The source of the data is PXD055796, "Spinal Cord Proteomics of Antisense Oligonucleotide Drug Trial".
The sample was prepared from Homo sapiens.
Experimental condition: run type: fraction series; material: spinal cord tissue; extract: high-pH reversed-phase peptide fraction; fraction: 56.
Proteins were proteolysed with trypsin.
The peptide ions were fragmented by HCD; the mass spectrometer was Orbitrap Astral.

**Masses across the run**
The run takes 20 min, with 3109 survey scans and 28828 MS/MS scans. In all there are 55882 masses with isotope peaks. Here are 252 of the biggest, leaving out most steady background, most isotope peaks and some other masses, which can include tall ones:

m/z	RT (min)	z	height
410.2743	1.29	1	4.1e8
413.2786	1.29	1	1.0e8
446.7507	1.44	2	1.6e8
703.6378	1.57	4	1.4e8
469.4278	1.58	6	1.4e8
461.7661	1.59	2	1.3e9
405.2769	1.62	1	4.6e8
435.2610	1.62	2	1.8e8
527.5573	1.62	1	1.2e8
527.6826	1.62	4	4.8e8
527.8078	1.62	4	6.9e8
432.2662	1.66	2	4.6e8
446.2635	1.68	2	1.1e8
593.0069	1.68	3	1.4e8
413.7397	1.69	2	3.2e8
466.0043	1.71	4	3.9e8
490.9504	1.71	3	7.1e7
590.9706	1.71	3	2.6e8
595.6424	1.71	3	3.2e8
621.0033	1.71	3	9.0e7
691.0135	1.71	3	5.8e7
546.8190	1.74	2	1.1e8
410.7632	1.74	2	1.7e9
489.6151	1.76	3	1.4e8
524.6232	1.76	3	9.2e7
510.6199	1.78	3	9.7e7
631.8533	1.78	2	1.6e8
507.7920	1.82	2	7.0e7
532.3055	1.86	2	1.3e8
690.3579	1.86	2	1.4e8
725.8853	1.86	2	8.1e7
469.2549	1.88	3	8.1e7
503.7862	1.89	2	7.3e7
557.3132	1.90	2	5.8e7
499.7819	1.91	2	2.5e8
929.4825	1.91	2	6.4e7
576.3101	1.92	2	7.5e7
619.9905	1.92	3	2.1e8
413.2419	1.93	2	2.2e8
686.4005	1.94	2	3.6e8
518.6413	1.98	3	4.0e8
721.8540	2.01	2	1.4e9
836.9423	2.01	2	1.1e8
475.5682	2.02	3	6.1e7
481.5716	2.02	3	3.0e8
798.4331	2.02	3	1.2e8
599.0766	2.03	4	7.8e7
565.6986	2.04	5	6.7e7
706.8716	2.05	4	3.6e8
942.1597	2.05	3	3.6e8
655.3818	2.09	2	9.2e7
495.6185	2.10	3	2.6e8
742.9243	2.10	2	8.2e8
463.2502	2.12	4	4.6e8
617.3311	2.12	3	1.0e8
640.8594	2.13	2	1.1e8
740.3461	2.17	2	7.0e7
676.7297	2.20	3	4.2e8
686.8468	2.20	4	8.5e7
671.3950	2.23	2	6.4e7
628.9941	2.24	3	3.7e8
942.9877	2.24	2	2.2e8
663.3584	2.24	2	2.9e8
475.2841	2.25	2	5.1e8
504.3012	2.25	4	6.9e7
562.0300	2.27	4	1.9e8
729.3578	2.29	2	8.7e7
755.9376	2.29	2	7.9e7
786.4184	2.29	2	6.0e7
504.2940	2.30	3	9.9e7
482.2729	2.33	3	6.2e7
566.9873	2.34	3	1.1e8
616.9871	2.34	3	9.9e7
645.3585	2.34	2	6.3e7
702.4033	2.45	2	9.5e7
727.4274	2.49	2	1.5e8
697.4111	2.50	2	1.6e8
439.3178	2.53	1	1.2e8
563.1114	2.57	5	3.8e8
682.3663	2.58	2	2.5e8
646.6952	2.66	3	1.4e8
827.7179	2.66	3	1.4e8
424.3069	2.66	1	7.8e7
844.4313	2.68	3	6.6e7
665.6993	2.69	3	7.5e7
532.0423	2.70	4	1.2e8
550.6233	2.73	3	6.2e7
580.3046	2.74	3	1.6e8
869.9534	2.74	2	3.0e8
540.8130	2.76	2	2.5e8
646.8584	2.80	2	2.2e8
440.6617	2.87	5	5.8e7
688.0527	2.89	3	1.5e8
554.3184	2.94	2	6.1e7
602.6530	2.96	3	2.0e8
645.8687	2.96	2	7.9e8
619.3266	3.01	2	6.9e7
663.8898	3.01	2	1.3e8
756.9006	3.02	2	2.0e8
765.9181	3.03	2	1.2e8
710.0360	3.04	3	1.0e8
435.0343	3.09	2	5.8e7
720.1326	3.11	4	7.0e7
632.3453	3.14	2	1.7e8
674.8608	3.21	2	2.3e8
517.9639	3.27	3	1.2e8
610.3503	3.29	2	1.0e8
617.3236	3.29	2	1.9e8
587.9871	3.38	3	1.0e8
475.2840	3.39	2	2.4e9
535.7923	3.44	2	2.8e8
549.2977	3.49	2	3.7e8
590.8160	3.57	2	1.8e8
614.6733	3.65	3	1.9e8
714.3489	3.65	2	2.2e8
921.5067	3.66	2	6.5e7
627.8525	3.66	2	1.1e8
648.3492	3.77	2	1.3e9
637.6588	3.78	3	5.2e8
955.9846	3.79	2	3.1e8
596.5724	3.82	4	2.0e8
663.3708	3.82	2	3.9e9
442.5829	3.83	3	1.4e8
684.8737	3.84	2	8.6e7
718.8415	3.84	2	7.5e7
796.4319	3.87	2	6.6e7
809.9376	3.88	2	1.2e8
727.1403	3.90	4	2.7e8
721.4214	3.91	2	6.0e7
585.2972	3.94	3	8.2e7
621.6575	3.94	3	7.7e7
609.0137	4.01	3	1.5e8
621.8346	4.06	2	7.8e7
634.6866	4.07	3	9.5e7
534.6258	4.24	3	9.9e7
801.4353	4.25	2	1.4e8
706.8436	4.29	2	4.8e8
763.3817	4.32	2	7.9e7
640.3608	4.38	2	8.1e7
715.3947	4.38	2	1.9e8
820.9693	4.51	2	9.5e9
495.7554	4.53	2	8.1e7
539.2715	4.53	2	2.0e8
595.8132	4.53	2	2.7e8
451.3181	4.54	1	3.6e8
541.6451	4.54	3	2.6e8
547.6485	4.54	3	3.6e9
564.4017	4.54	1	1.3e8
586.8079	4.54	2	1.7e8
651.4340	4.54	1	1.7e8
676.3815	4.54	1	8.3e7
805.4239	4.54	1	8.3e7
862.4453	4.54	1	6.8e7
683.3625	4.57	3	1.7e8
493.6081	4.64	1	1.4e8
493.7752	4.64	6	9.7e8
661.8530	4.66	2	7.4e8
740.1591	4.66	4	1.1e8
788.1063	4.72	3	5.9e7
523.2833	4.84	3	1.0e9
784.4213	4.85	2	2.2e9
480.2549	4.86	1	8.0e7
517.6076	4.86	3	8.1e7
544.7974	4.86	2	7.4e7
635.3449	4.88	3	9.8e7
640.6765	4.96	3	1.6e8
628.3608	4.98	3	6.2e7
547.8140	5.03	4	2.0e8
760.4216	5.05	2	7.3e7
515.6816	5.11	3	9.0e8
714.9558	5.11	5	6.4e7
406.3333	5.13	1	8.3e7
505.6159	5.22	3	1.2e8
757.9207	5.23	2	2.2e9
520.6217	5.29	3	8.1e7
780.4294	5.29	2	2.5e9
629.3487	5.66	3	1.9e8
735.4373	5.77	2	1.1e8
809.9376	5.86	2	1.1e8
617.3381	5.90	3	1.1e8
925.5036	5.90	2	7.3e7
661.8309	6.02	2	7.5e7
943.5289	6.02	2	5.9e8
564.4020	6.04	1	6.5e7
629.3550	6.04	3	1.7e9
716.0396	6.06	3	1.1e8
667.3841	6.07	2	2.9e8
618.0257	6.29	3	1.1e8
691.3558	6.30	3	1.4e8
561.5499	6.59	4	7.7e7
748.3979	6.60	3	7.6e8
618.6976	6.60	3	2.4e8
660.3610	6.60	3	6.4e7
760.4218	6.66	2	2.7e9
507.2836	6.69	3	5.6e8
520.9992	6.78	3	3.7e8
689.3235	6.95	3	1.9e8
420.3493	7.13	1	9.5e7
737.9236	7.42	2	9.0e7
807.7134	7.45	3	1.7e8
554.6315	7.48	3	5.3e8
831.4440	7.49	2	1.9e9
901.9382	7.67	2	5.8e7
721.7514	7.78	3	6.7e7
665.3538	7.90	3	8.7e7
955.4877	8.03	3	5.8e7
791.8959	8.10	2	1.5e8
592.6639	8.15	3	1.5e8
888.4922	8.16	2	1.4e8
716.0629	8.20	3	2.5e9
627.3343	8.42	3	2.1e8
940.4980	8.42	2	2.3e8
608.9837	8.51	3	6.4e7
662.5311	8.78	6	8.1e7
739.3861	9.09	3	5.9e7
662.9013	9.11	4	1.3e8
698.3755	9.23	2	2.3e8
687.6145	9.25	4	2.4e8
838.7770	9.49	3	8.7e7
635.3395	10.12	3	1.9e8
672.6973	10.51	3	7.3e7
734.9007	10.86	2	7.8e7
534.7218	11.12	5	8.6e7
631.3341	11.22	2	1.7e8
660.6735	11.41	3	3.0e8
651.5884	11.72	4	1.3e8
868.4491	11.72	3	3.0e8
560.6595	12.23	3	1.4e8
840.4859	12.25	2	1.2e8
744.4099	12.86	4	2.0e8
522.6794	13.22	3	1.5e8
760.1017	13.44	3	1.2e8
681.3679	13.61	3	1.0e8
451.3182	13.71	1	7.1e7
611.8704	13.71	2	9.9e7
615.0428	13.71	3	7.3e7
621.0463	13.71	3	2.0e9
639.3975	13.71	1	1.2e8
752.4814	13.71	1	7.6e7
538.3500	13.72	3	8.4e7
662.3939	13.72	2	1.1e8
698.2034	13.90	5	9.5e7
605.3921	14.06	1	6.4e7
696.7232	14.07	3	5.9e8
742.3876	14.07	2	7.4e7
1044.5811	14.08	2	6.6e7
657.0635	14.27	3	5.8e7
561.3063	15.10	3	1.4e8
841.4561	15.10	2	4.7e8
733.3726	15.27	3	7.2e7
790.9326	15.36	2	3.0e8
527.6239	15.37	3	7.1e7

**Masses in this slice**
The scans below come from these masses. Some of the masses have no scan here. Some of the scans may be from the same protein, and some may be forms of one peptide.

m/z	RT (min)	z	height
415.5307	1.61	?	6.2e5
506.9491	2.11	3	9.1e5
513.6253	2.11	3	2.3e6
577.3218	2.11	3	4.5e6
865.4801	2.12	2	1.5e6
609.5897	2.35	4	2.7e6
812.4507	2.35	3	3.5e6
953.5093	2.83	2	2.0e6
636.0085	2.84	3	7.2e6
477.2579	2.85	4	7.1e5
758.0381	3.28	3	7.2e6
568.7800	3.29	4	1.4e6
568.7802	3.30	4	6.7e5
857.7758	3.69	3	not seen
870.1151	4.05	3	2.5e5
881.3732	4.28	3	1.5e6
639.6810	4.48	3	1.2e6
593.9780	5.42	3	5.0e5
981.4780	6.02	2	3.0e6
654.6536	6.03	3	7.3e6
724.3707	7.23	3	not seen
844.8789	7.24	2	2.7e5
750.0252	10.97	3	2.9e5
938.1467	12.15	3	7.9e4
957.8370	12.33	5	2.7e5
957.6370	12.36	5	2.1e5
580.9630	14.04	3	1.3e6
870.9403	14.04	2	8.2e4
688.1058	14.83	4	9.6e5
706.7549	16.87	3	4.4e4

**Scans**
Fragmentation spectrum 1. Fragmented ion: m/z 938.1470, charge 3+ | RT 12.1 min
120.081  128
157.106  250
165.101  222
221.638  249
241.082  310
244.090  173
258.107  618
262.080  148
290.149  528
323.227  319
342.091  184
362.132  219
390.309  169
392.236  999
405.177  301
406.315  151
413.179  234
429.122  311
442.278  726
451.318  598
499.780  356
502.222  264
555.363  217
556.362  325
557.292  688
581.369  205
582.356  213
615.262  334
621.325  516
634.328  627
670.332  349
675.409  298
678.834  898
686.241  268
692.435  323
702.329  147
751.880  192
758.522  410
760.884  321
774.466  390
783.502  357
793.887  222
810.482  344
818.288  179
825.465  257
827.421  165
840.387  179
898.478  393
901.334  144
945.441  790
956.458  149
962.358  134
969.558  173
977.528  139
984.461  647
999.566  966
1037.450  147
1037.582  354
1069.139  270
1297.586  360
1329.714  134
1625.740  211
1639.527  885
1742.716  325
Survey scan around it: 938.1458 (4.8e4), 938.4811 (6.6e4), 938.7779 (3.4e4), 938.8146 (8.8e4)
Assignment: [TMTpro]-HLLDQSDQDFQEELDLMK[TMTpro]
How sure: 99%
From: Ras GTPase-activating-like protein IQGAP1 (IQGAP1, P46940)
Interpreted peaks:
392.236  b4^2
678.834  b9^2
945.441  b13^2
442.278  b1
557.292  b7^2
451.318  y1
621.325  b8^2
499.780  b6^2
670.332  b9-NH3^2
810.482  y4
405.177  int. FQE
221.638  b1^2
555.363  b2
582.356  y2
120.081  imm(F)

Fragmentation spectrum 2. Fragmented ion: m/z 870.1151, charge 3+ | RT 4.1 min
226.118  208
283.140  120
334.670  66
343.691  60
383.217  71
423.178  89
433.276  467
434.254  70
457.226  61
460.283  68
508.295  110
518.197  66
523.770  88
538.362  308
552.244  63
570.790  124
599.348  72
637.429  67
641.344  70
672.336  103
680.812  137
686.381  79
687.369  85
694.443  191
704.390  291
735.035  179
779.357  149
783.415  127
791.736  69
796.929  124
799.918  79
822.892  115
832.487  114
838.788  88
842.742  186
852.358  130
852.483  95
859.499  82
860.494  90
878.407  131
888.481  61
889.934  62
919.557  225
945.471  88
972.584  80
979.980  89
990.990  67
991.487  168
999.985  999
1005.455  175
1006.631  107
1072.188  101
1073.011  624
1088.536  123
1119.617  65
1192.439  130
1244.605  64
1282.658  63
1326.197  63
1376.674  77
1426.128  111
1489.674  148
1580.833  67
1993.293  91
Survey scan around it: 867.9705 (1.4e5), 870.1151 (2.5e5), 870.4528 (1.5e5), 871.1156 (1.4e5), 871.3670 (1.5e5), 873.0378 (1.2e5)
Assignment: [TMTpro]-QPSSPSGEGDGGELSPQGVSK[TMTpro]
How sure: 90%
From: Raftlin (RFTN1, Q14699)
Interpreted peaks:
433.276  b1
538.362  y2
704.390  b4
919.557  y6
694.443  y4
1489.674  b13
1088.536  y20^2
283.140  int. PQG
687.369  b4-NH3
686.381  b4-H2O
599.348  b3-H2O
460.283  y6^2
637.429  y3
888.481  b6

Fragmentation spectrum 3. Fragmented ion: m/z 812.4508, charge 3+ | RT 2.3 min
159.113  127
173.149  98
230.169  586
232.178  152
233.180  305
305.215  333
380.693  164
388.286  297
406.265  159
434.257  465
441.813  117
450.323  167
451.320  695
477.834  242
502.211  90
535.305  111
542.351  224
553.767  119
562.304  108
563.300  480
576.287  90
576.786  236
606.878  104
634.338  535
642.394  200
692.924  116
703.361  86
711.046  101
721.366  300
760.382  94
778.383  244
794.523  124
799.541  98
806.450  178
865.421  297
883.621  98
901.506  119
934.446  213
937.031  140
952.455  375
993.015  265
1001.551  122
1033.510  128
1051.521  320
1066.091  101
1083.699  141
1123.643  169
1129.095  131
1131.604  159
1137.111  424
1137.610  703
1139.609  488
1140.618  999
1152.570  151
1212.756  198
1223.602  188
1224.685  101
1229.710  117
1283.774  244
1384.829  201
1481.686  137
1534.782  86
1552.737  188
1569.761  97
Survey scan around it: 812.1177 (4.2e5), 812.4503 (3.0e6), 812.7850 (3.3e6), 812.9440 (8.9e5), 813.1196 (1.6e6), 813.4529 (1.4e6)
Assignment: [TMTpro]-EEASGSSVTAEEAK[TMTpro]K[TMTpro]
How sure: 99%
From: X-ray repair cross-complementing protein 5 (XRCC5, P13010)
Interpreted peaks:
451.320  y1
634.338  b3
563.300  b2
434.257  b1
952.455  b7
305.215  tag ion
1051.521  b8
721.366  b4
865.421  b6
993.015  b14^2
1283.774  y6
778.383  b5
477.834  y3^2
542.351  y4^2
934.446  b7-H2O
1384.829  y7
642.394  y6^2
1212.756  y5
1552.737  b13
1223.602  b10
806.450  p-H2O^3
406.265  a1
1152.570  b9
1083.699  y4
937.031  y13^2
1481.686  b12
1033.510  b8-H2O
1001.551  y14^2
901.506  y12^2
692.924  y7^2
535.305  a2
606.878  y5^2
883.621  y2
760.382  b5-H2O
703.361  b4-H2O

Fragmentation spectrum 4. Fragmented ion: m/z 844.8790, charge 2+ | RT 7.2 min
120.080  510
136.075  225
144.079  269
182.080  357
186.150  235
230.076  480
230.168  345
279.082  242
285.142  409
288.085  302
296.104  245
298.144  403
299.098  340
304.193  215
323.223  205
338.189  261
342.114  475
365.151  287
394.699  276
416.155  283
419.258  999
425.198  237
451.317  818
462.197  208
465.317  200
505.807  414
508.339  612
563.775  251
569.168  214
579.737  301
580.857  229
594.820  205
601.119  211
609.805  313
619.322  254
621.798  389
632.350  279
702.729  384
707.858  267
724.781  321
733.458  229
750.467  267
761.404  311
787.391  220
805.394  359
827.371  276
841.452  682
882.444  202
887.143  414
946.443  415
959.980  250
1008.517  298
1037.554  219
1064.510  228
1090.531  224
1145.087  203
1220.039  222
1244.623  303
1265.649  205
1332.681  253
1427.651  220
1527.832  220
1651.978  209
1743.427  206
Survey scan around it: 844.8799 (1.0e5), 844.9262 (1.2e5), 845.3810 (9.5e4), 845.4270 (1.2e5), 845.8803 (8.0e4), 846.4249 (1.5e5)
Assignment: [TMTpro]-NPDSSTTGPWC[Carbamidomethyl]Y
How sure: 75%
From: Prothrombin (F2, P00734), if the peptide is right
Interpreted peaks:
419.258  b1
342.114  y2
805.394  b5
182.080  y1
1064.510  b8
136.075  imm(Y)
787.391  b5-H2O

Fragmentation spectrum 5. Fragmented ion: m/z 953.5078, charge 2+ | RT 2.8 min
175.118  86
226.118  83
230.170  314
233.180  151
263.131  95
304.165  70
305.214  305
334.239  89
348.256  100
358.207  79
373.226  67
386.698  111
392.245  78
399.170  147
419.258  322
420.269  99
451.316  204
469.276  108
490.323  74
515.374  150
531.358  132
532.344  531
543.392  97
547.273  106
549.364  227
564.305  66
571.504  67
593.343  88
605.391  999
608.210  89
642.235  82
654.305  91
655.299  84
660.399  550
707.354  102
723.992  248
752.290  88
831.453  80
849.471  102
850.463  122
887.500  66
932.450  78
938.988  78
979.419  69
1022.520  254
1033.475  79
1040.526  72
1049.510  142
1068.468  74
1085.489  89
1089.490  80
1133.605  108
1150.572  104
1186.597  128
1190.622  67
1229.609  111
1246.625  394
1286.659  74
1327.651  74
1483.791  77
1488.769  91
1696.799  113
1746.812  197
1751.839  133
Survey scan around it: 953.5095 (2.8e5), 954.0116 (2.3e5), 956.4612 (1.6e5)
Assignment: [TMTpro]-NLQPQGDEDPGK[TMTpro]
How sure: 99%
From: TBC1 domain family member 9B (TBC1D9B, Q66K14)
Interpreted peaks:
605.391  y3
660.399  b3
532.344  b2
1246.625  y9
419.258  b1
305.214  tag ion
451.316  y1
1186.597  b8
1229.609  y9-NH3
849.471  y5
642.235  int. PQGDED
831.453  y5-H2O
1040.526  b7-NH3

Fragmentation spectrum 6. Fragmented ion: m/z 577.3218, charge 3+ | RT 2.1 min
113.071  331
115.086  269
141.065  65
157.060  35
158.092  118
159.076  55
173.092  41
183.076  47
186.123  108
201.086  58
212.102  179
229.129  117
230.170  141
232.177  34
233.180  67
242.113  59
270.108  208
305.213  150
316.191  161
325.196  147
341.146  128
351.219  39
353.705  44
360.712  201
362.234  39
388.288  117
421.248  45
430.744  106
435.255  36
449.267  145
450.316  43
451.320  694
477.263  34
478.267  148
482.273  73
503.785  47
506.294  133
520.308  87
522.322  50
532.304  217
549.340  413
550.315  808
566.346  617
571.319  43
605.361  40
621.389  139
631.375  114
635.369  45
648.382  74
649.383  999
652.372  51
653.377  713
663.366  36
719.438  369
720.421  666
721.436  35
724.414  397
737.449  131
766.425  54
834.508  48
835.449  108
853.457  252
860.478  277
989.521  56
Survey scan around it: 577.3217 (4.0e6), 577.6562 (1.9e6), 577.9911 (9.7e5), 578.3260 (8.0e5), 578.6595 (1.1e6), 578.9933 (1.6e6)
Assignment: [TMTpro]-GSTVAR[Deamidated]EASDK[TMTpro]
How sure: 90%
From: Phosphatidylinositol 5-phosphate 4-kinase type-2 beta (PIP4K2B, P78356) (or a close relative)
Interpreted peaks:
649.383  b4
550.315  b3
653.377  y3
451.320  y1
720.421  b5
566.346  y2
724.414  y4
860.478  b6-NH3
853.457  y5
532.304  b3-H2O
305.213  tag ion
449.267  b2
621.389  a4
229.129  int. AR[Deamidated]
631.375  b4-H2O
835.449  y5-H2O
430.744  b6-NH3^2
141.065  int. AS-H2O
201.086  int. EA
989.521  b7-NH3
159.076  int. AS
522.322  a3
183.076  int. EA-H2O
635.369  y3-H2O
353.705  y4-H2O^2
571.319  p-H2O^3
173.092  int. EA-CO
362.234  b1

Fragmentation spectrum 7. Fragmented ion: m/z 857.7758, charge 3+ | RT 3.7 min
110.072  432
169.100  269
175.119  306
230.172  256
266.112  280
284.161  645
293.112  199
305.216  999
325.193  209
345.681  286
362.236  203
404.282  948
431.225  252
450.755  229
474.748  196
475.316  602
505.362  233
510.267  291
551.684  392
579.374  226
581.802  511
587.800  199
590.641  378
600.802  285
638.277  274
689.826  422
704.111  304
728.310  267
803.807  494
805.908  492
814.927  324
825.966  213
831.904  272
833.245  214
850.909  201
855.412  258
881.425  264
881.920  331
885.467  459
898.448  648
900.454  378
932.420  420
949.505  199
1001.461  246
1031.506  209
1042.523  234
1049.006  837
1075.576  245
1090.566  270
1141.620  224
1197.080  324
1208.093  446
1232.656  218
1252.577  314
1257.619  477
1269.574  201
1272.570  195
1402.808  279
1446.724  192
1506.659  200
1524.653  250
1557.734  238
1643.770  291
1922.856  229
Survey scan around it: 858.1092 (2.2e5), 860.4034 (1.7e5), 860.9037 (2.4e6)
Assignment: unassigned

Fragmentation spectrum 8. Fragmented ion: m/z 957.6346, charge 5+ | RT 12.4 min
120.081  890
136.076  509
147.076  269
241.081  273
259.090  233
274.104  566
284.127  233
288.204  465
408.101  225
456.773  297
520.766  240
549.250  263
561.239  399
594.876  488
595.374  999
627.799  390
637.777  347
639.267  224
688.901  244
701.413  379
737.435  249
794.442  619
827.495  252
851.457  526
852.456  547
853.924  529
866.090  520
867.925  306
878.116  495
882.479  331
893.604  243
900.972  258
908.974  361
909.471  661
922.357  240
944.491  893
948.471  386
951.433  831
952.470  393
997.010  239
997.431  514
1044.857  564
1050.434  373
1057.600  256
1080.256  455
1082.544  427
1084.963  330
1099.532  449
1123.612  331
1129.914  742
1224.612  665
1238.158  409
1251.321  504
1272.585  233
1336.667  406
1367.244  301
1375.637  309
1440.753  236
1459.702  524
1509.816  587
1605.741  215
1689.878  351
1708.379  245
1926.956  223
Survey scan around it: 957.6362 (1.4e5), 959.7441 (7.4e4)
Assignment: [TMTpro]-SFRPLLGLPDADDDAFEEYSADVEEEEPEADHPQM[Oxidation]GVSQQ isolated at M+1
How sure: 30%
Alternative assignments: [TMTpro]-SFRPLLGLPDADDDAFEEYSADVEEEEPEADHP[Oxidation]QMGVSQQ isolated at M+1 (10%); [TMTpro]-SFRPLLGLPDADDDAFEEYSADVEEEEP[Oxidation]EADHPQMGVSQQ isolated at M+1 (10%)
From: Maturin (MTURN, Q8N3F0), if the peptide is right
Interpreted peaks (first sequence):
595.374  b8^2+i
944.491  b15^2
120.081  imm(F)
909.471  b14^2+i
851.457  b13^2
136.076  imm(Y)
594.876  b8^2
1082.544  b17^2
908.974  b14^2
147.076  y1

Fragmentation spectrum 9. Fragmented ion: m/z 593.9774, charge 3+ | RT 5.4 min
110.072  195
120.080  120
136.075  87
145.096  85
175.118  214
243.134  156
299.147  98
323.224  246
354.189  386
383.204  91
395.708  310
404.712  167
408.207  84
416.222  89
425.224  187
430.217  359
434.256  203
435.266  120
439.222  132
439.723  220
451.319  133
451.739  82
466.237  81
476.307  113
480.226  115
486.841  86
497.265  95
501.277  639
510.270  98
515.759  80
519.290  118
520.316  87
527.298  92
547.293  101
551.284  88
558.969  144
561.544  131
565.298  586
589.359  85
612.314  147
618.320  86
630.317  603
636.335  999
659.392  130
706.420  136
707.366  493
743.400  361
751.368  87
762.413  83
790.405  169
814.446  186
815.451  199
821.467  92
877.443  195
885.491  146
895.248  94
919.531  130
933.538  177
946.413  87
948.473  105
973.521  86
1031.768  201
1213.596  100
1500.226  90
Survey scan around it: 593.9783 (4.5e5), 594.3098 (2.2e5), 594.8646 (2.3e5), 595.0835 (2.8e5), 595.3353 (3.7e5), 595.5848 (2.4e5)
Assignment: [TMTpro]-EMAATSAAIETAT[Dehydrated]AR
How sure: 75%
Alternative assignments: [TMTpro]-EMAATSAAIET[Dehydrated]ATAR (10%)
From: Huntingtin-interacting protein 1 (HIP1, O00291)
Interpreted peaks (first sequence):
636.335  b3
501.277  y5
630.317  y6
565.298  b2
707.366  b4
743.400  y7
175.118  y1
434.256  b1
877.443  b6-H2O
814.446  y8
790.405  b5-H2O
243.134  int. IE
612.314  y6-H2O
885.491  y9
948.473  b7-H2O
547.293  b2-H2O
383.204  y4-NH3
618.320  b3-H2O

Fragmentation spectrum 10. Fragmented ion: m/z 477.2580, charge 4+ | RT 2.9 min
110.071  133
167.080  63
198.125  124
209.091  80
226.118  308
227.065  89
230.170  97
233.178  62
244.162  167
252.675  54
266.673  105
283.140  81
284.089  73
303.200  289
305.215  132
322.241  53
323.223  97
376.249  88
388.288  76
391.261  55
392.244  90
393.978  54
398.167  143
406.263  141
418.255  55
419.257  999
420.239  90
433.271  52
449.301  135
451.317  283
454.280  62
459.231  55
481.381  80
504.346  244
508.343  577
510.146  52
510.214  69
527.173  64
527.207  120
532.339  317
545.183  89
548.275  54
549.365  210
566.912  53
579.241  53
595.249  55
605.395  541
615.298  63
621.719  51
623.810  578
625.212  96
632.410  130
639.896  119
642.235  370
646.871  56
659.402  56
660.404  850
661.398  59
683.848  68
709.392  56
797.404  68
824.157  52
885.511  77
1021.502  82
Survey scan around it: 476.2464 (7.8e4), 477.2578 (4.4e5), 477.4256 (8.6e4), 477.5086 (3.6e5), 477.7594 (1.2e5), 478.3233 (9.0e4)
Same neutral mass as scan 5, in a different charge state and at about the same time. The peaks in common include that scan's b1, b2, b3, y1 and y3.
Assignment: [TMTpro]-NLQPQGDEDPGK[TMTpro]
How sure: 99%
From: TBC1 domain family member 9B (TBC1D9B, Q66K14)
Interpreted peaks:
419.257  b1
660.404  b3
623.810  y9^2
508.343  y2
605.395  y3
642.235  int. PQGDED
532.339  b2
226.118  int. QP
303.200  y3^2
451.317  y1
504.346  a2
398.167  int. PQGD
305.215  tag ion
632.410  a3
198.125  int. QP-CO
527.207  int. PQGDE
1021.502  y7
283.140  int. PQG
885.511  b5
615.298  y9-NH3^2
391.261  a1

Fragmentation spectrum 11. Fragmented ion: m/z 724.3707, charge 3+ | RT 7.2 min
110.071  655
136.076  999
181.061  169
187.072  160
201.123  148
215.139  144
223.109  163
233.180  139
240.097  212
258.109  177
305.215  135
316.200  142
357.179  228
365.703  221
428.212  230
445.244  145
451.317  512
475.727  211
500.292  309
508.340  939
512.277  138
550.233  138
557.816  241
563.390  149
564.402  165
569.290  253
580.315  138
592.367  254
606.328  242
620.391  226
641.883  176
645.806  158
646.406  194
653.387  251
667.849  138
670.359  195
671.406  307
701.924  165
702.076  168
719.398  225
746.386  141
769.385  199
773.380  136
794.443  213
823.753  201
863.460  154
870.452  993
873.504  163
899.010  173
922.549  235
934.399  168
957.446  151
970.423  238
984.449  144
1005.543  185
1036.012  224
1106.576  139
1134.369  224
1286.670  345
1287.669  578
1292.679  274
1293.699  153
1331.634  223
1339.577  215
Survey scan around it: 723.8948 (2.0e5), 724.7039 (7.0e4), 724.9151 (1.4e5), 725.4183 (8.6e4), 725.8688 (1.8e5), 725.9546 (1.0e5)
Assignment: [TMTpro]-SISYDLDGEESYGK[TMTpro]
How sure: 90%
From: Fin bud initiation factor homolog (FIBIN, Q8TAL6)
Interpreted peaks:
136.076  imm(Y)
870.452  b5
508.340  y2
451.317  y1
671.406  y3
592.367  b3
305.215  tag ion

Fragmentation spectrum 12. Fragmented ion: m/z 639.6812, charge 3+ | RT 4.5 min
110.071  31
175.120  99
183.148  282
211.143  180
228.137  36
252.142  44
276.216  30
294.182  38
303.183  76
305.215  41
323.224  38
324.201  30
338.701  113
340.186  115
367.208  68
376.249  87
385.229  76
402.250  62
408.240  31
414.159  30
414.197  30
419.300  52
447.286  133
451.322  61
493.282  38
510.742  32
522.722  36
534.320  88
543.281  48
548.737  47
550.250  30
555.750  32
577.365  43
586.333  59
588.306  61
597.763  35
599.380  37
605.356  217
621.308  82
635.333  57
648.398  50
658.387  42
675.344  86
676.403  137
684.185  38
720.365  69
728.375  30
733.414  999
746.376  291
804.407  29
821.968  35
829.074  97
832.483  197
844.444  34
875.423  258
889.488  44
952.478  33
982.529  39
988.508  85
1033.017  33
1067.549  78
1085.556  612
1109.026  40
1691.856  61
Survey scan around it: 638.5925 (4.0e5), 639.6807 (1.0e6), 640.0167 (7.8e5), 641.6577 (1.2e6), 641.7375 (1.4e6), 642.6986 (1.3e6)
Assignment: [TMTpro]-AASAAGVPLEASGEQVR
How sure: 99%
From: Centrosomal protein of 170 kDa protein B (CEP170B, Q9Y4F5)
Interpreted peaks:
733.414  b6
1085.556  y10
746.376  y7
183.148  int. PL-CO
875.423  y8
605.356  b4
832.483  b7
211.143  int. PL
676.403  b5
447.286  b2
340.186  int. PLE
175.120  y1
534.320  b3
376.249  b1
675.344  y6
988.508  y9
1067.549  y10-H2O
402.250  y3
588.306  y5
419.300  a2
648.398  a5
543.281  y10^2
577.365  a4
658.387  b5-H2O
305.215  tag ion
728.375  y7-H2O
414.197  int. GEQV

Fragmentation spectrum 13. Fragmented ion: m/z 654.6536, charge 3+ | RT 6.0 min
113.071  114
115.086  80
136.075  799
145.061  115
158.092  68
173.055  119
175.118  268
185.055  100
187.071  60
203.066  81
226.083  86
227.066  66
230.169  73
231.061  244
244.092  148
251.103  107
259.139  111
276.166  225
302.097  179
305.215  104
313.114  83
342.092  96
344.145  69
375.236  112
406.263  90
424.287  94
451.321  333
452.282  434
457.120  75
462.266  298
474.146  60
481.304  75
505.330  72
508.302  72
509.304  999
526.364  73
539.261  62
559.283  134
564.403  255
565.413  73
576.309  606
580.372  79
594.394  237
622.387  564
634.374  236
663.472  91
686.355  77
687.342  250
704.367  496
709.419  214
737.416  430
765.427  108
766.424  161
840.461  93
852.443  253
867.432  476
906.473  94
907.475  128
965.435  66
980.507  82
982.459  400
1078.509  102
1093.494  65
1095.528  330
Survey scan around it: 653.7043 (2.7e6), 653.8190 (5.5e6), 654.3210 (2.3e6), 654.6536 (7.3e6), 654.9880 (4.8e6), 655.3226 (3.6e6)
Assignment: [TMTpro]-FGIDDQDYQNSVTR
How sure: 99%
From: Phosphatidylinositol 5-phosphate 4-kinase type-2 beta (PIP4K2B, P78356)
Interpreted peaks:
509.304  b2
136.075  imm(Y)
576.309  y5
622.387  b3
704.367  y6
867.432  y7
452.282  b1
737.416  b4
982.459  y8
1095.528  b7
462.266  y4
175.118  y1
852.443  b5
687.342  y6-NH3
231.061  int. DD
594.394  a3
276.166  y2
709.419  a4
244.092  int. DQ
559.283  y5-NH3
375.236  y3
259.139  y2-NH3
305.215  tag ion
1078.509  b7-NH3
424.287  a1
980.507  b6
203.066  int. DD-CO
686.355  y6-H2O
344.145  int. IDD
158.092  y1-NH3
965.435  y8-NH3
1093.494  y9-NH3
474.146  int. DDQD

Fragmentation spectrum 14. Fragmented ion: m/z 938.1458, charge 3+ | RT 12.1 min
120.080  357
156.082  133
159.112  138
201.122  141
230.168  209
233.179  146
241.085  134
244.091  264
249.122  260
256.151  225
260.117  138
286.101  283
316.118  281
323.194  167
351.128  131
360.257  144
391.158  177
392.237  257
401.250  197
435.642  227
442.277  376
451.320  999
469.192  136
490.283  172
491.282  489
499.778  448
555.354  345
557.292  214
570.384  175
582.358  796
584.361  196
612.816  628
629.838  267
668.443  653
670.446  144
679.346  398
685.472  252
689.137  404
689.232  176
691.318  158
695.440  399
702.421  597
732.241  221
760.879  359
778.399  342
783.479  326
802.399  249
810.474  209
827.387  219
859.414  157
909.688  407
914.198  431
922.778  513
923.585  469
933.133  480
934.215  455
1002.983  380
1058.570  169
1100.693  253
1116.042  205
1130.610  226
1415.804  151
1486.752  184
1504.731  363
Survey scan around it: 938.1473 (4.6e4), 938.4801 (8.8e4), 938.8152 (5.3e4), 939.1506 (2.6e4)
The same precursor as scan 1 and at about the same time. Shared peaks include that scan's b1, b2, b4^2, b6^2, b7^2, y1, y2 and y4.
Assignment: [TMTpro]-HLLDQSDQDFQEELDLMK[TMTpro]
How sure: 99%
From: Ras GTPase-activating-like protein IQGAP1 (IQGAP1, P46940)
Interpreted peaks:
451.320  y1
582.358  y2
668.443  b3
612.816  b8-NH3^2
499.778  b6^2
695.440  y3
442.277  b1
120.080  imm(F)
555.354  b2
783.479  b4
392.237  b4^2
557.292  b7^2
810.474  y4
1116.042  b16^2
391.158  int. QDF

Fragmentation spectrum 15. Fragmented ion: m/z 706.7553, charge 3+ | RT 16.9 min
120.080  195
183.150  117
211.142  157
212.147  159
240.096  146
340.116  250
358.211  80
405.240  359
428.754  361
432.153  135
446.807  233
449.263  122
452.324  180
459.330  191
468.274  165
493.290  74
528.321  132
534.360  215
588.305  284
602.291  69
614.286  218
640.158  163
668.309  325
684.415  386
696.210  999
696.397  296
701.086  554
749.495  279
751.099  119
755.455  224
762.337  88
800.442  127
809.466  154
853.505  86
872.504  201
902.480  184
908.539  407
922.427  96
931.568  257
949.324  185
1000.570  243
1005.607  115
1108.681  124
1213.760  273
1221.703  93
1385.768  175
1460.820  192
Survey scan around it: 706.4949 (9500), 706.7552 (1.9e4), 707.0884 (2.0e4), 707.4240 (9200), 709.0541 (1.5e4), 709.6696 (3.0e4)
Assignment: [TMTpro]-YIDIVPLFVAMTK[TMTpro]
How sure: 98%
From: WD repeat-containing protein 35 (WDR35, Q9P2L0)
Interpreted peaks:
701.086  p-NH3^3
908.539  b5
696.397  b3
1000.570  y6
534.360  y2-H2O
120.080  imm(F)
468.274  b1
809.466  b4
1005.607  b6
853.505  y5
358.211  int. PLF

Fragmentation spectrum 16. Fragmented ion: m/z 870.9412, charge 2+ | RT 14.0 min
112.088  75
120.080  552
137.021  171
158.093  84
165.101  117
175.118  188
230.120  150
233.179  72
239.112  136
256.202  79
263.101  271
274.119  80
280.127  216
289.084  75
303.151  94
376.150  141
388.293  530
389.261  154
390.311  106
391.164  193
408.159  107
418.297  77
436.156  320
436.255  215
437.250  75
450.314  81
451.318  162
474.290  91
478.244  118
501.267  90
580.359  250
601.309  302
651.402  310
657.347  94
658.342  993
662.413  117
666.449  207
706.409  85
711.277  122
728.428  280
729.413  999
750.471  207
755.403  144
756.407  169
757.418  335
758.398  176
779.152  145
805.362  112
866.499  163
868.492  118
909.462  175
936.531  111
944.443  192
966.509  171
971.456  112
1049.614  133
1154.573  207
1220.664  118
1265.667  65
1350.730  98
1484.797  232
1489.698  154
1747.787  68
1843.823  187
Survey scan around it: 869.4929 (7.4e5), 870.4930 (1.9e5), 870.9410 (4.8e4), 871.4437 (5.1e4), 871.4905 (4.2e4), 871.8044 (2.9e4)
Assignment: [Acetyl]-MDFQQLADVAEK[TMTpro]
How sure: 99%
From: Maturin (MTURN, Q8N3F0)
Interpreted peaks:
120.080  imm(F)
436.156  b3
651.402  y3
580.359  y2
750.471  y4
451.318  y1
1049.614  y7
805.362  b6
936.531  y6
408.159  a3
289.084  b2

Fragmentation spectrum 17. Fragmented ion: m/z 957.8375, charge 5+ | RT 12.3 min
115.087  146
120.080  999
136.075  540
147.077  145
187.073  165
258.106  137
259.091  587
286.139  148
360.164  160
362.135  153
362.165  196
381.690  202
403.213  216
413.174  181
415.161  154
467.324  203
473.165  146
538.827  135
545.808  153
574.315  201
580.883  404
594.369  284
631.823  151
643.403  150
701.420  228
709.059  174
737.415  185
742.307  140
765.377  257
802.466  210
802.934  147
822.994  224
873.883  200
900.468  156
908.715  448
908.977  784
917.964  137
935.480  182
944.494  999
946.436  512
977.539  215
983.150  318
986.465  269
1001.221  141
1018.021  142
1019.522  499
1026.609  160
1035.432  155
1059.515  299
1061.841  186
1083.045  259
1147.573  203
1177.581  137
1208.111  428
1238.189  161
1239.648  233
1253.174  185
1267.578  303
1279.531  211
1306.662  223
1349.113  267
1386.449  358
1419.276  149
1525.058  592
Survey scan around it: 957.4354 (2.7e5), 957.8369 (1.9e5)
Assignment: [TMTpro]-SFRPLLGLPDADDDAFEEYSADVEEEEPEADHPQM[Oxidation]GVSQQ isolated at M+2
How sure: 35%
Alternative assignments: [TMTpro]-SFRPLLGLPDADDDAFEEYSADVEEEEPEADHP[Oxidation]QMGVSQQ isolated at M+2 (10%); [TMTpro]-SFRPLLGLPDADDDAFEEYSADVEEEEP[Oxidation]EADHPQMGVSQQ isolated at M+2 (10%)
From: Maturin (MTURN, Q8N3F0), if the peptide is right
Interpreted peaks (first sequence):
120.080  imm(F)
944.494  b15^2
908.977  b14^2
136.075  imm(Y)
362.165  y3
935.480  b15-H2O^2
900.468  b14-NH3^2
643.403  b9^2
286.139  int. ADV
147.077  y1
1018.021  b16^2
258.106  y2-NH3

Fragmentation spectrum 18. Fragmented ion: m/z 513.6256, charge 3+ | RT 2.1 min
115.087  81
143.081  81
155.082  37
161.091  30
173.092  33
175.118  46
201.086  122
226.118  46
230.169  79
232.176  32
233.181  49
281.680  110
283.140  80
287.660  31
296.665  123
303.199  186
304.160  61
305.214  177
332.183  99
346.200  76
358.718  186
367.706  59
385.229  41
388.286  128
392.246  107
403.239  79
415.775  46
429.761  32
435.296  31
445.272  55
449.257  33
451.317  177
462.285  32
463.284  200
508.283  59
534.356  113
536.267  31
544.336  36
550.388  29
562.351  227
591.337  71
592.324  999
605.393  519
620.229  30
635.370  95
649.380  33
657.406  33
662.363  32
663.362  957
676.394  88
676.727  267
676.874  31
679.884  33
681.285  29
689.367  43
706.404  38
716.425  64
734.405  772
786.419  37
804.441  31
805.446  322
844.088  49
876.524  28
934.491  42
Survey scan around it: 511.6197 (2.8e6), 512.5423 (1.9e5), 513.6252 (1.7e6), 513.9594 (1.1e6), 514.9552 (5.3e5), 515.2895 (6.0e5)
Assignment: [TMTpro]-SAEAAAEAT[Dehydrated]K[TMTpro]
How sure: 90%
From: Triokinase/FMN cyclase (TKFC, Q3LXA3)
Interpreted peaks:
592.324  b3
663.362  b4
734.405  b5
605.393  y3
805.446  b6
463.284  b2
358.718  y4-H2O^2
303.199  y3^2
305.214  tag ion
451.317  y1
201.086  int. AE
534.356  y2
392.246  b1
635.370  a4
143.081  int. AA
115.087  int. AA-CO
403.239  y5^2
716.425  y4-H2O
445.272  b2-H2O
934.491  b7
706.404  a5
155.082  int. AT[Dehydrated]
173.092  int. AE-CO
429.761  y6-H2O^2
435.296  a2
876.524  y6

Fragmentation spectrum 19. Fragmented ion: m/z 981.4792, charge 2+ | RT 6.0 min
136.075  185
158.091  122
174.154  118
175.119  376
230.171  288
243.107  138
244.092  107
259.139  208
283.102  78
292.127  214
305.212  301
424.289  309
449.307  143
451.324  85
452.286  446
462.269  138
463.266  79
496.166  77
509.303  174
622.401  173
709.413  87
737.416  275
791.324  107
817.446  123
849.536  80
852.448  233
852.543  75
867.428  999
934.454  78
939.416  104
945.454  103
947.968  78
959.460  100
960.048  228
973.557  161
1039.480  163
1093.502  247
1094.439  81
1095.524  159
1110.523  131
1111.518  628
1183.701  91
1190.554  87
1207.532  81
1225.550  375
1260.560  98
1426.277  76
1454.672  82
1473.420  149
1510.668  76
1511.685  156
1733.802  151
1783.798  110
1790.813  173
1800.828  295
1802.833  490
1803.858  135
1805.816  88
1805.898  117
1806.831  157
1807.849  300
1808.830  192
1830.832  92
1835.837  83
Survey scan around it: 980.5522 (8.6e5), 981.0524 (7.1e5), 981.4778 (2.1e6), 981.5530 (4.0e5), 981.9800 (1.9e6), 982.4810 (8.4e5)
The same neutral mass as scan 13, in a different charge state and at about the same time. Recurring here: that scan's b2, b3, b4, b5, b7, y1, y4 and y7.
Assignment: [TMTpro]-FGIDDQDYQNSVTR
How sure: 99%
From: Phosphatidylinositol 5-phosphate 4-kinase type-2 beta (PIP4K2B, P78356)
Interpreted peaks:
867.428  y7
452.286  b1
175.119  y1
1225.550  y10
424.289  a1
737.416  b4
1093.502  y9-NH3
852.448  b5
259.139  y2-NH3
136.075  imm(Y)
509.303  b2
622.401  b3
1095.524  b7
462.269  y4
1110.523  y9
158.091  y1-NH3
244.092  int. DQ
1207.532  y10-H2O
1510.668  y13

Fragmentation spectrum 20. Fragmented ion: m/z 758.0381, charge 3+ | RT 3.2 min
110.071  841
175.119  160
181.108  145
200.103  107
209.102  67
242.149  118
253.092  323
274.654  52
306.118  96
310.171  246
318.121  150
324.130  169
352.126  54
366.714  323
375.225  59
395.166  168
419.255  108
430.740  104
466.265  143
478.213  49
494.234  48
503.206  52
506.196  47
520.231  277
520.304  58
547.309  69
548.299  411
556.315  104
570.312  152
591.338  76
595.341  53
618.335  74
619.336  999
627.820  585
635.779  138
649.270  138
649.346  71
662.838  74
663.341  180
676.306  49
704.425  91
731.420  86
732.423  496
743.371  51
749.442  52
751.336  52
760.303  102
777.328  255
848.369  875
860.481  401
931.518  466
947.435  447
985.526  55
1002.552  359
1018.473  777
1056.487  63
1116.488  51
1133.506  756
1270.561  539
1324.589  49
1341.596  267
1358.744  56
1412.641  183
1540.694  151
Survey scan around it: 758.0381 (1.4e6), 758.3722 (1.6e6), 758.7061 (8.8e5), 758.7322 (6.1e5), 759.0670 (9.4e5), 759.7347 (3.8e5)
Assignment: [TMTpro]-NEAIQAAHDAVAQEGQC[Carbamidomethyl]R
How sure: 99%
From: Ubiquitin carboxyl-terminal hydrolase isozyme L1 (UCHL1, P09936)
Interpreted peaks:
619.336  b3
848.369  y7
110.071  imm(H)
1018.473  y9
1133.506  y10
627.820  b9^2
1270.561  y11
732.423  b4
931.518  b6
947.435  y8
548.299  b2
860.481  b5
1002.552  b7
253.092  int. HD
520.231  y4
1341.596  y12
777.328  y6
1412.641  y13
663.341  b10^2
324.130  int. AHD
395.166  int. AAHD
175.119  y1
570.312  b8^2
1540.694  y14
318.121  y2-NH3
181.108  int. AH-CO
635.779  y11^2
649.270  y5
242.149  int. IQ
419.255  b1
200.103  int. QA
760.303  y6-NH3
704.425  a4
591.338  a3
209.102  int. AH
520.304  a2
985.526  b7-NH3
503.206  y4-NH3

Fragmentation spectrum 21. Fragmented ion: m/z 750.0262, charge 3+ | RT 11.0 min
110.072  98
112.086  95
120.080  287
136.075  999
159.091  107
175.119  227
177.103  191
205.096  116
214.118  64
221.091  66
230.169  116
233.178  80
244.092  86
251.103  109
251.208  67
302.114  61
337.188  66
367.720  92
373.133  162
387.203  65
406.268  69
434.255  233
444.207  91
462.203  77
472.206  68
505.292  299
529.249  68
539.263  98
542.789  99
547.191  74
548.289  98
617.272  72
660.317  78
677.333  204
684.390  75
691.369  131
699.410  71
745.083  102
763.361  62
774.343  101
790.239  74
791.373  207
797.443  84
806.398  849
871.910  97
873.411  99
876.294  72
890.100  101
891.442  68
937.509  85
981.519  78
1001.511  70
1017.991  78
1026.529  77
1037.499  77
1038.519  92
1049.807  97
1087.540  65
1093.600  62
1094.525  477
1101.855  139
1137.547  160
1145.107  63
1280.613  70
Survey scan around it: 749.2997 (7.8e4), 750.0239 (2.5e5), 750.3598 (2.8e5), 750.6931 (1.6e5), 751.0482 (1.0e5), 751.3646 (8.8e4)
Assignment: [TMTpro]-EAWDYGQGFVNEEMIR
How sure: 99%
From: NADH-cytochrome b5 reductase 3 (CYB5R3, P00387)
Interpreted peaks:
136.075  imm(Y)
806.398  b4
1094.525  y9
505.292  b2
120.080  imm(F)
434.255  b1
175.119  y1
791.373  y6
677.333  y5
177.103  int. GF-CO
373.133  int. NEE
691.369  b3
205.096  int. GF
159.091  imm(W)
774.343  y6-NH3
873.411  y7-NH3
548.289  y4
539.263  y9-NH3^2
112.086  imm(R-NH3)
244.092  int. NE
1037.499  y8
406.268  a1
221.091  int. YG
214.118  int. VN
302.114  int. WD

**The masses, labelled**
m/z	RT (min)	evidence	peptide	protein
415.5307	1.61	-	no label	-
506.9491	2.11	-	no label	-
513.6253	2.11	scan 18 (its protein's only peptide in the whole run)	[TMTpro]-SAEAAAEAT[Dehydrated]K[TMTpro]	TKFC (rests on one peptide)
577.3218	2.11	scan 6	[TMTpro]-GSTVAR[Deamidated]EASDK[TMTpro]	PIP4K2B (or a close relative)
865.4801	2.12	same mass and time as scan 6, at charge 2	[TMTpro]-GSTVAR[Deamidated]EASDK[TMTpro]	PIP4K2B (or a close relative)
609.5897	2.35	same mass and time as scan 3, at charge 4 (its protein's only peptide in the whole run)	[TMTpro]-EEASGSSVTAEEAK[TMTpro]K[TMTpro]	XRCC5 (rests on one peptide)
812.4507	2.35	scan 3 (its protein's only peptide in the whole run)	[TMTpro]-EEASGSSVTAEEAK[TMTpro]K[TMTpro]	XRCC5 (rests on one peptide)
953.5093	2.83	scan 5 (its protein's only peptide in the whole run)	[TMTpro]-NLQPQGDEDPGK[TMTpro]	TBC1D9B (rests on one peptide)
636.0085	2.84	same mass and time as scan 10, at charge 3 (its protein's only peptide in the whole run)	[TMTpro]-NLQPQGDEDPGK[TMTpro]	TBC1D9B (rests on one peptide)
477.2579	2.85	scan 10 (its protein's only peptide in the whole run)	[TMTpro]-NLQPQGDEDPGK[TMTpro]	TBC1D9B (rests on one peptide)
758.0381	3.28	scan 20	[TMTpro]-NEAIQAAHDAVAQEGQC[Carbamidomethyl]R	UCHL1
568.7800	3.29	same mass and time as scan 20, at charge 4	[TMTpro]-NEAIQAAHDAVAQEGQC[Carbamidomethyl]R	UCHL1
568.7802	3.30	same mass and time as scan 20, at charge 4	[TMTpro]-NEAIQAAHDAVAQEGQC[Carbamidomethyl]R	UCHL1
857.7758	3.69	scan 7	no label	-
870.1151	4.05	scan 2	[TMTpro]-QPSSPSGEGDGGELSPQGVSK[TMTpro]	RFTN1
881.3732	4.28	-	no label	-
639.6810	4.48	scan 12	[TMTpro]-AASAAGVPLEASGEQVR	CEP170B
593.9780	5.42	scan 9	[TMTpro]-EMAATSAAIETAT[Dehydrated]AR (site uncertain)	HIP1
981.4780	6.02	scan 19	[TMTpro]-FGIDDQDYQNSVTR	PIP4K2B
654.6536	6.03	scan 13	[TMTpro]-FGIDDQDYQNSVTR	PIP4K2B
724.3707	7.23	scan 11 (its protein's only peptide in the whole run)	[TMTpro]-SISYDLDGEESYGK[TMTpro]	FIBIN (rests on one peptide)
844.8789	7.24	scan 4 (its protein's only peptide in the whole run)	[TMTpro]-NPDSSTTGPWC[Carbamidomethyl]Y (uncertain)	F2, if the peptide is right (rests on one peptide)
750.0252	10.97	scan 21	[TMTpro]-EAWDYGQGFVNEEMIR	CYB5R3
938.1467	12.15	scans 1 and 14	[TMTpro]-HLLDQSDQDFQEELDLMK[TMTpro]	IQGAP1
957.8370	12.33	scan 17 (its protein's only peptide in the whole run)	[TMTpro]-SFRPLLGLPDADDDAFEEYSADVEEEEPEADHPQM[Oxidation]GVSQQ isolated at M+2 (only a guess)	MTURN, if the peptide is right (rests on one peptide)
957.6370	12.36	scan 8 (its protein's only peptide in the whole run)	[TMTpro]-SFRPLLGLPDADDDAFEEYSADVEEEEPEADHPQM[Oxidation]GVSQQ isolated at M+1 (only a guess)	MTURN, if the peptide is right (rests on one peptide)
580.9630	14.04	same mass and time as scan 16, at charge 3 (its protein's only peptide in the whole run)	[Acetyl]-MDFQQLADVAEK[TMTpro]	MTURN (rests on one peptide)
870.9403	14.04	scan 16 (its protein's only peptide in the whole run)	[Acetyl]-MDFQQLADVAEK[TMTpro]	MTURN (rests on one peptide)
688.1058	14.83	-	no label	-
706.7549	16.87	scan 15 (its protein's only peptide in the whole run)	[TMTpro]-YIDIVPLFVAMTK[TMTpro]	WDR35 (rests on one peptide)

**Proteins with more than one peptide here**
- Scans 6, 13 and 19: 2 peptides of Phosphatidylinositol 5-phosphate 4-kinase type-2 beta (PIP4K2B, P78356). These scans cover residues 110-123 and 219-229 of its 416 residues. 1 of the peptides could also come from a close relative.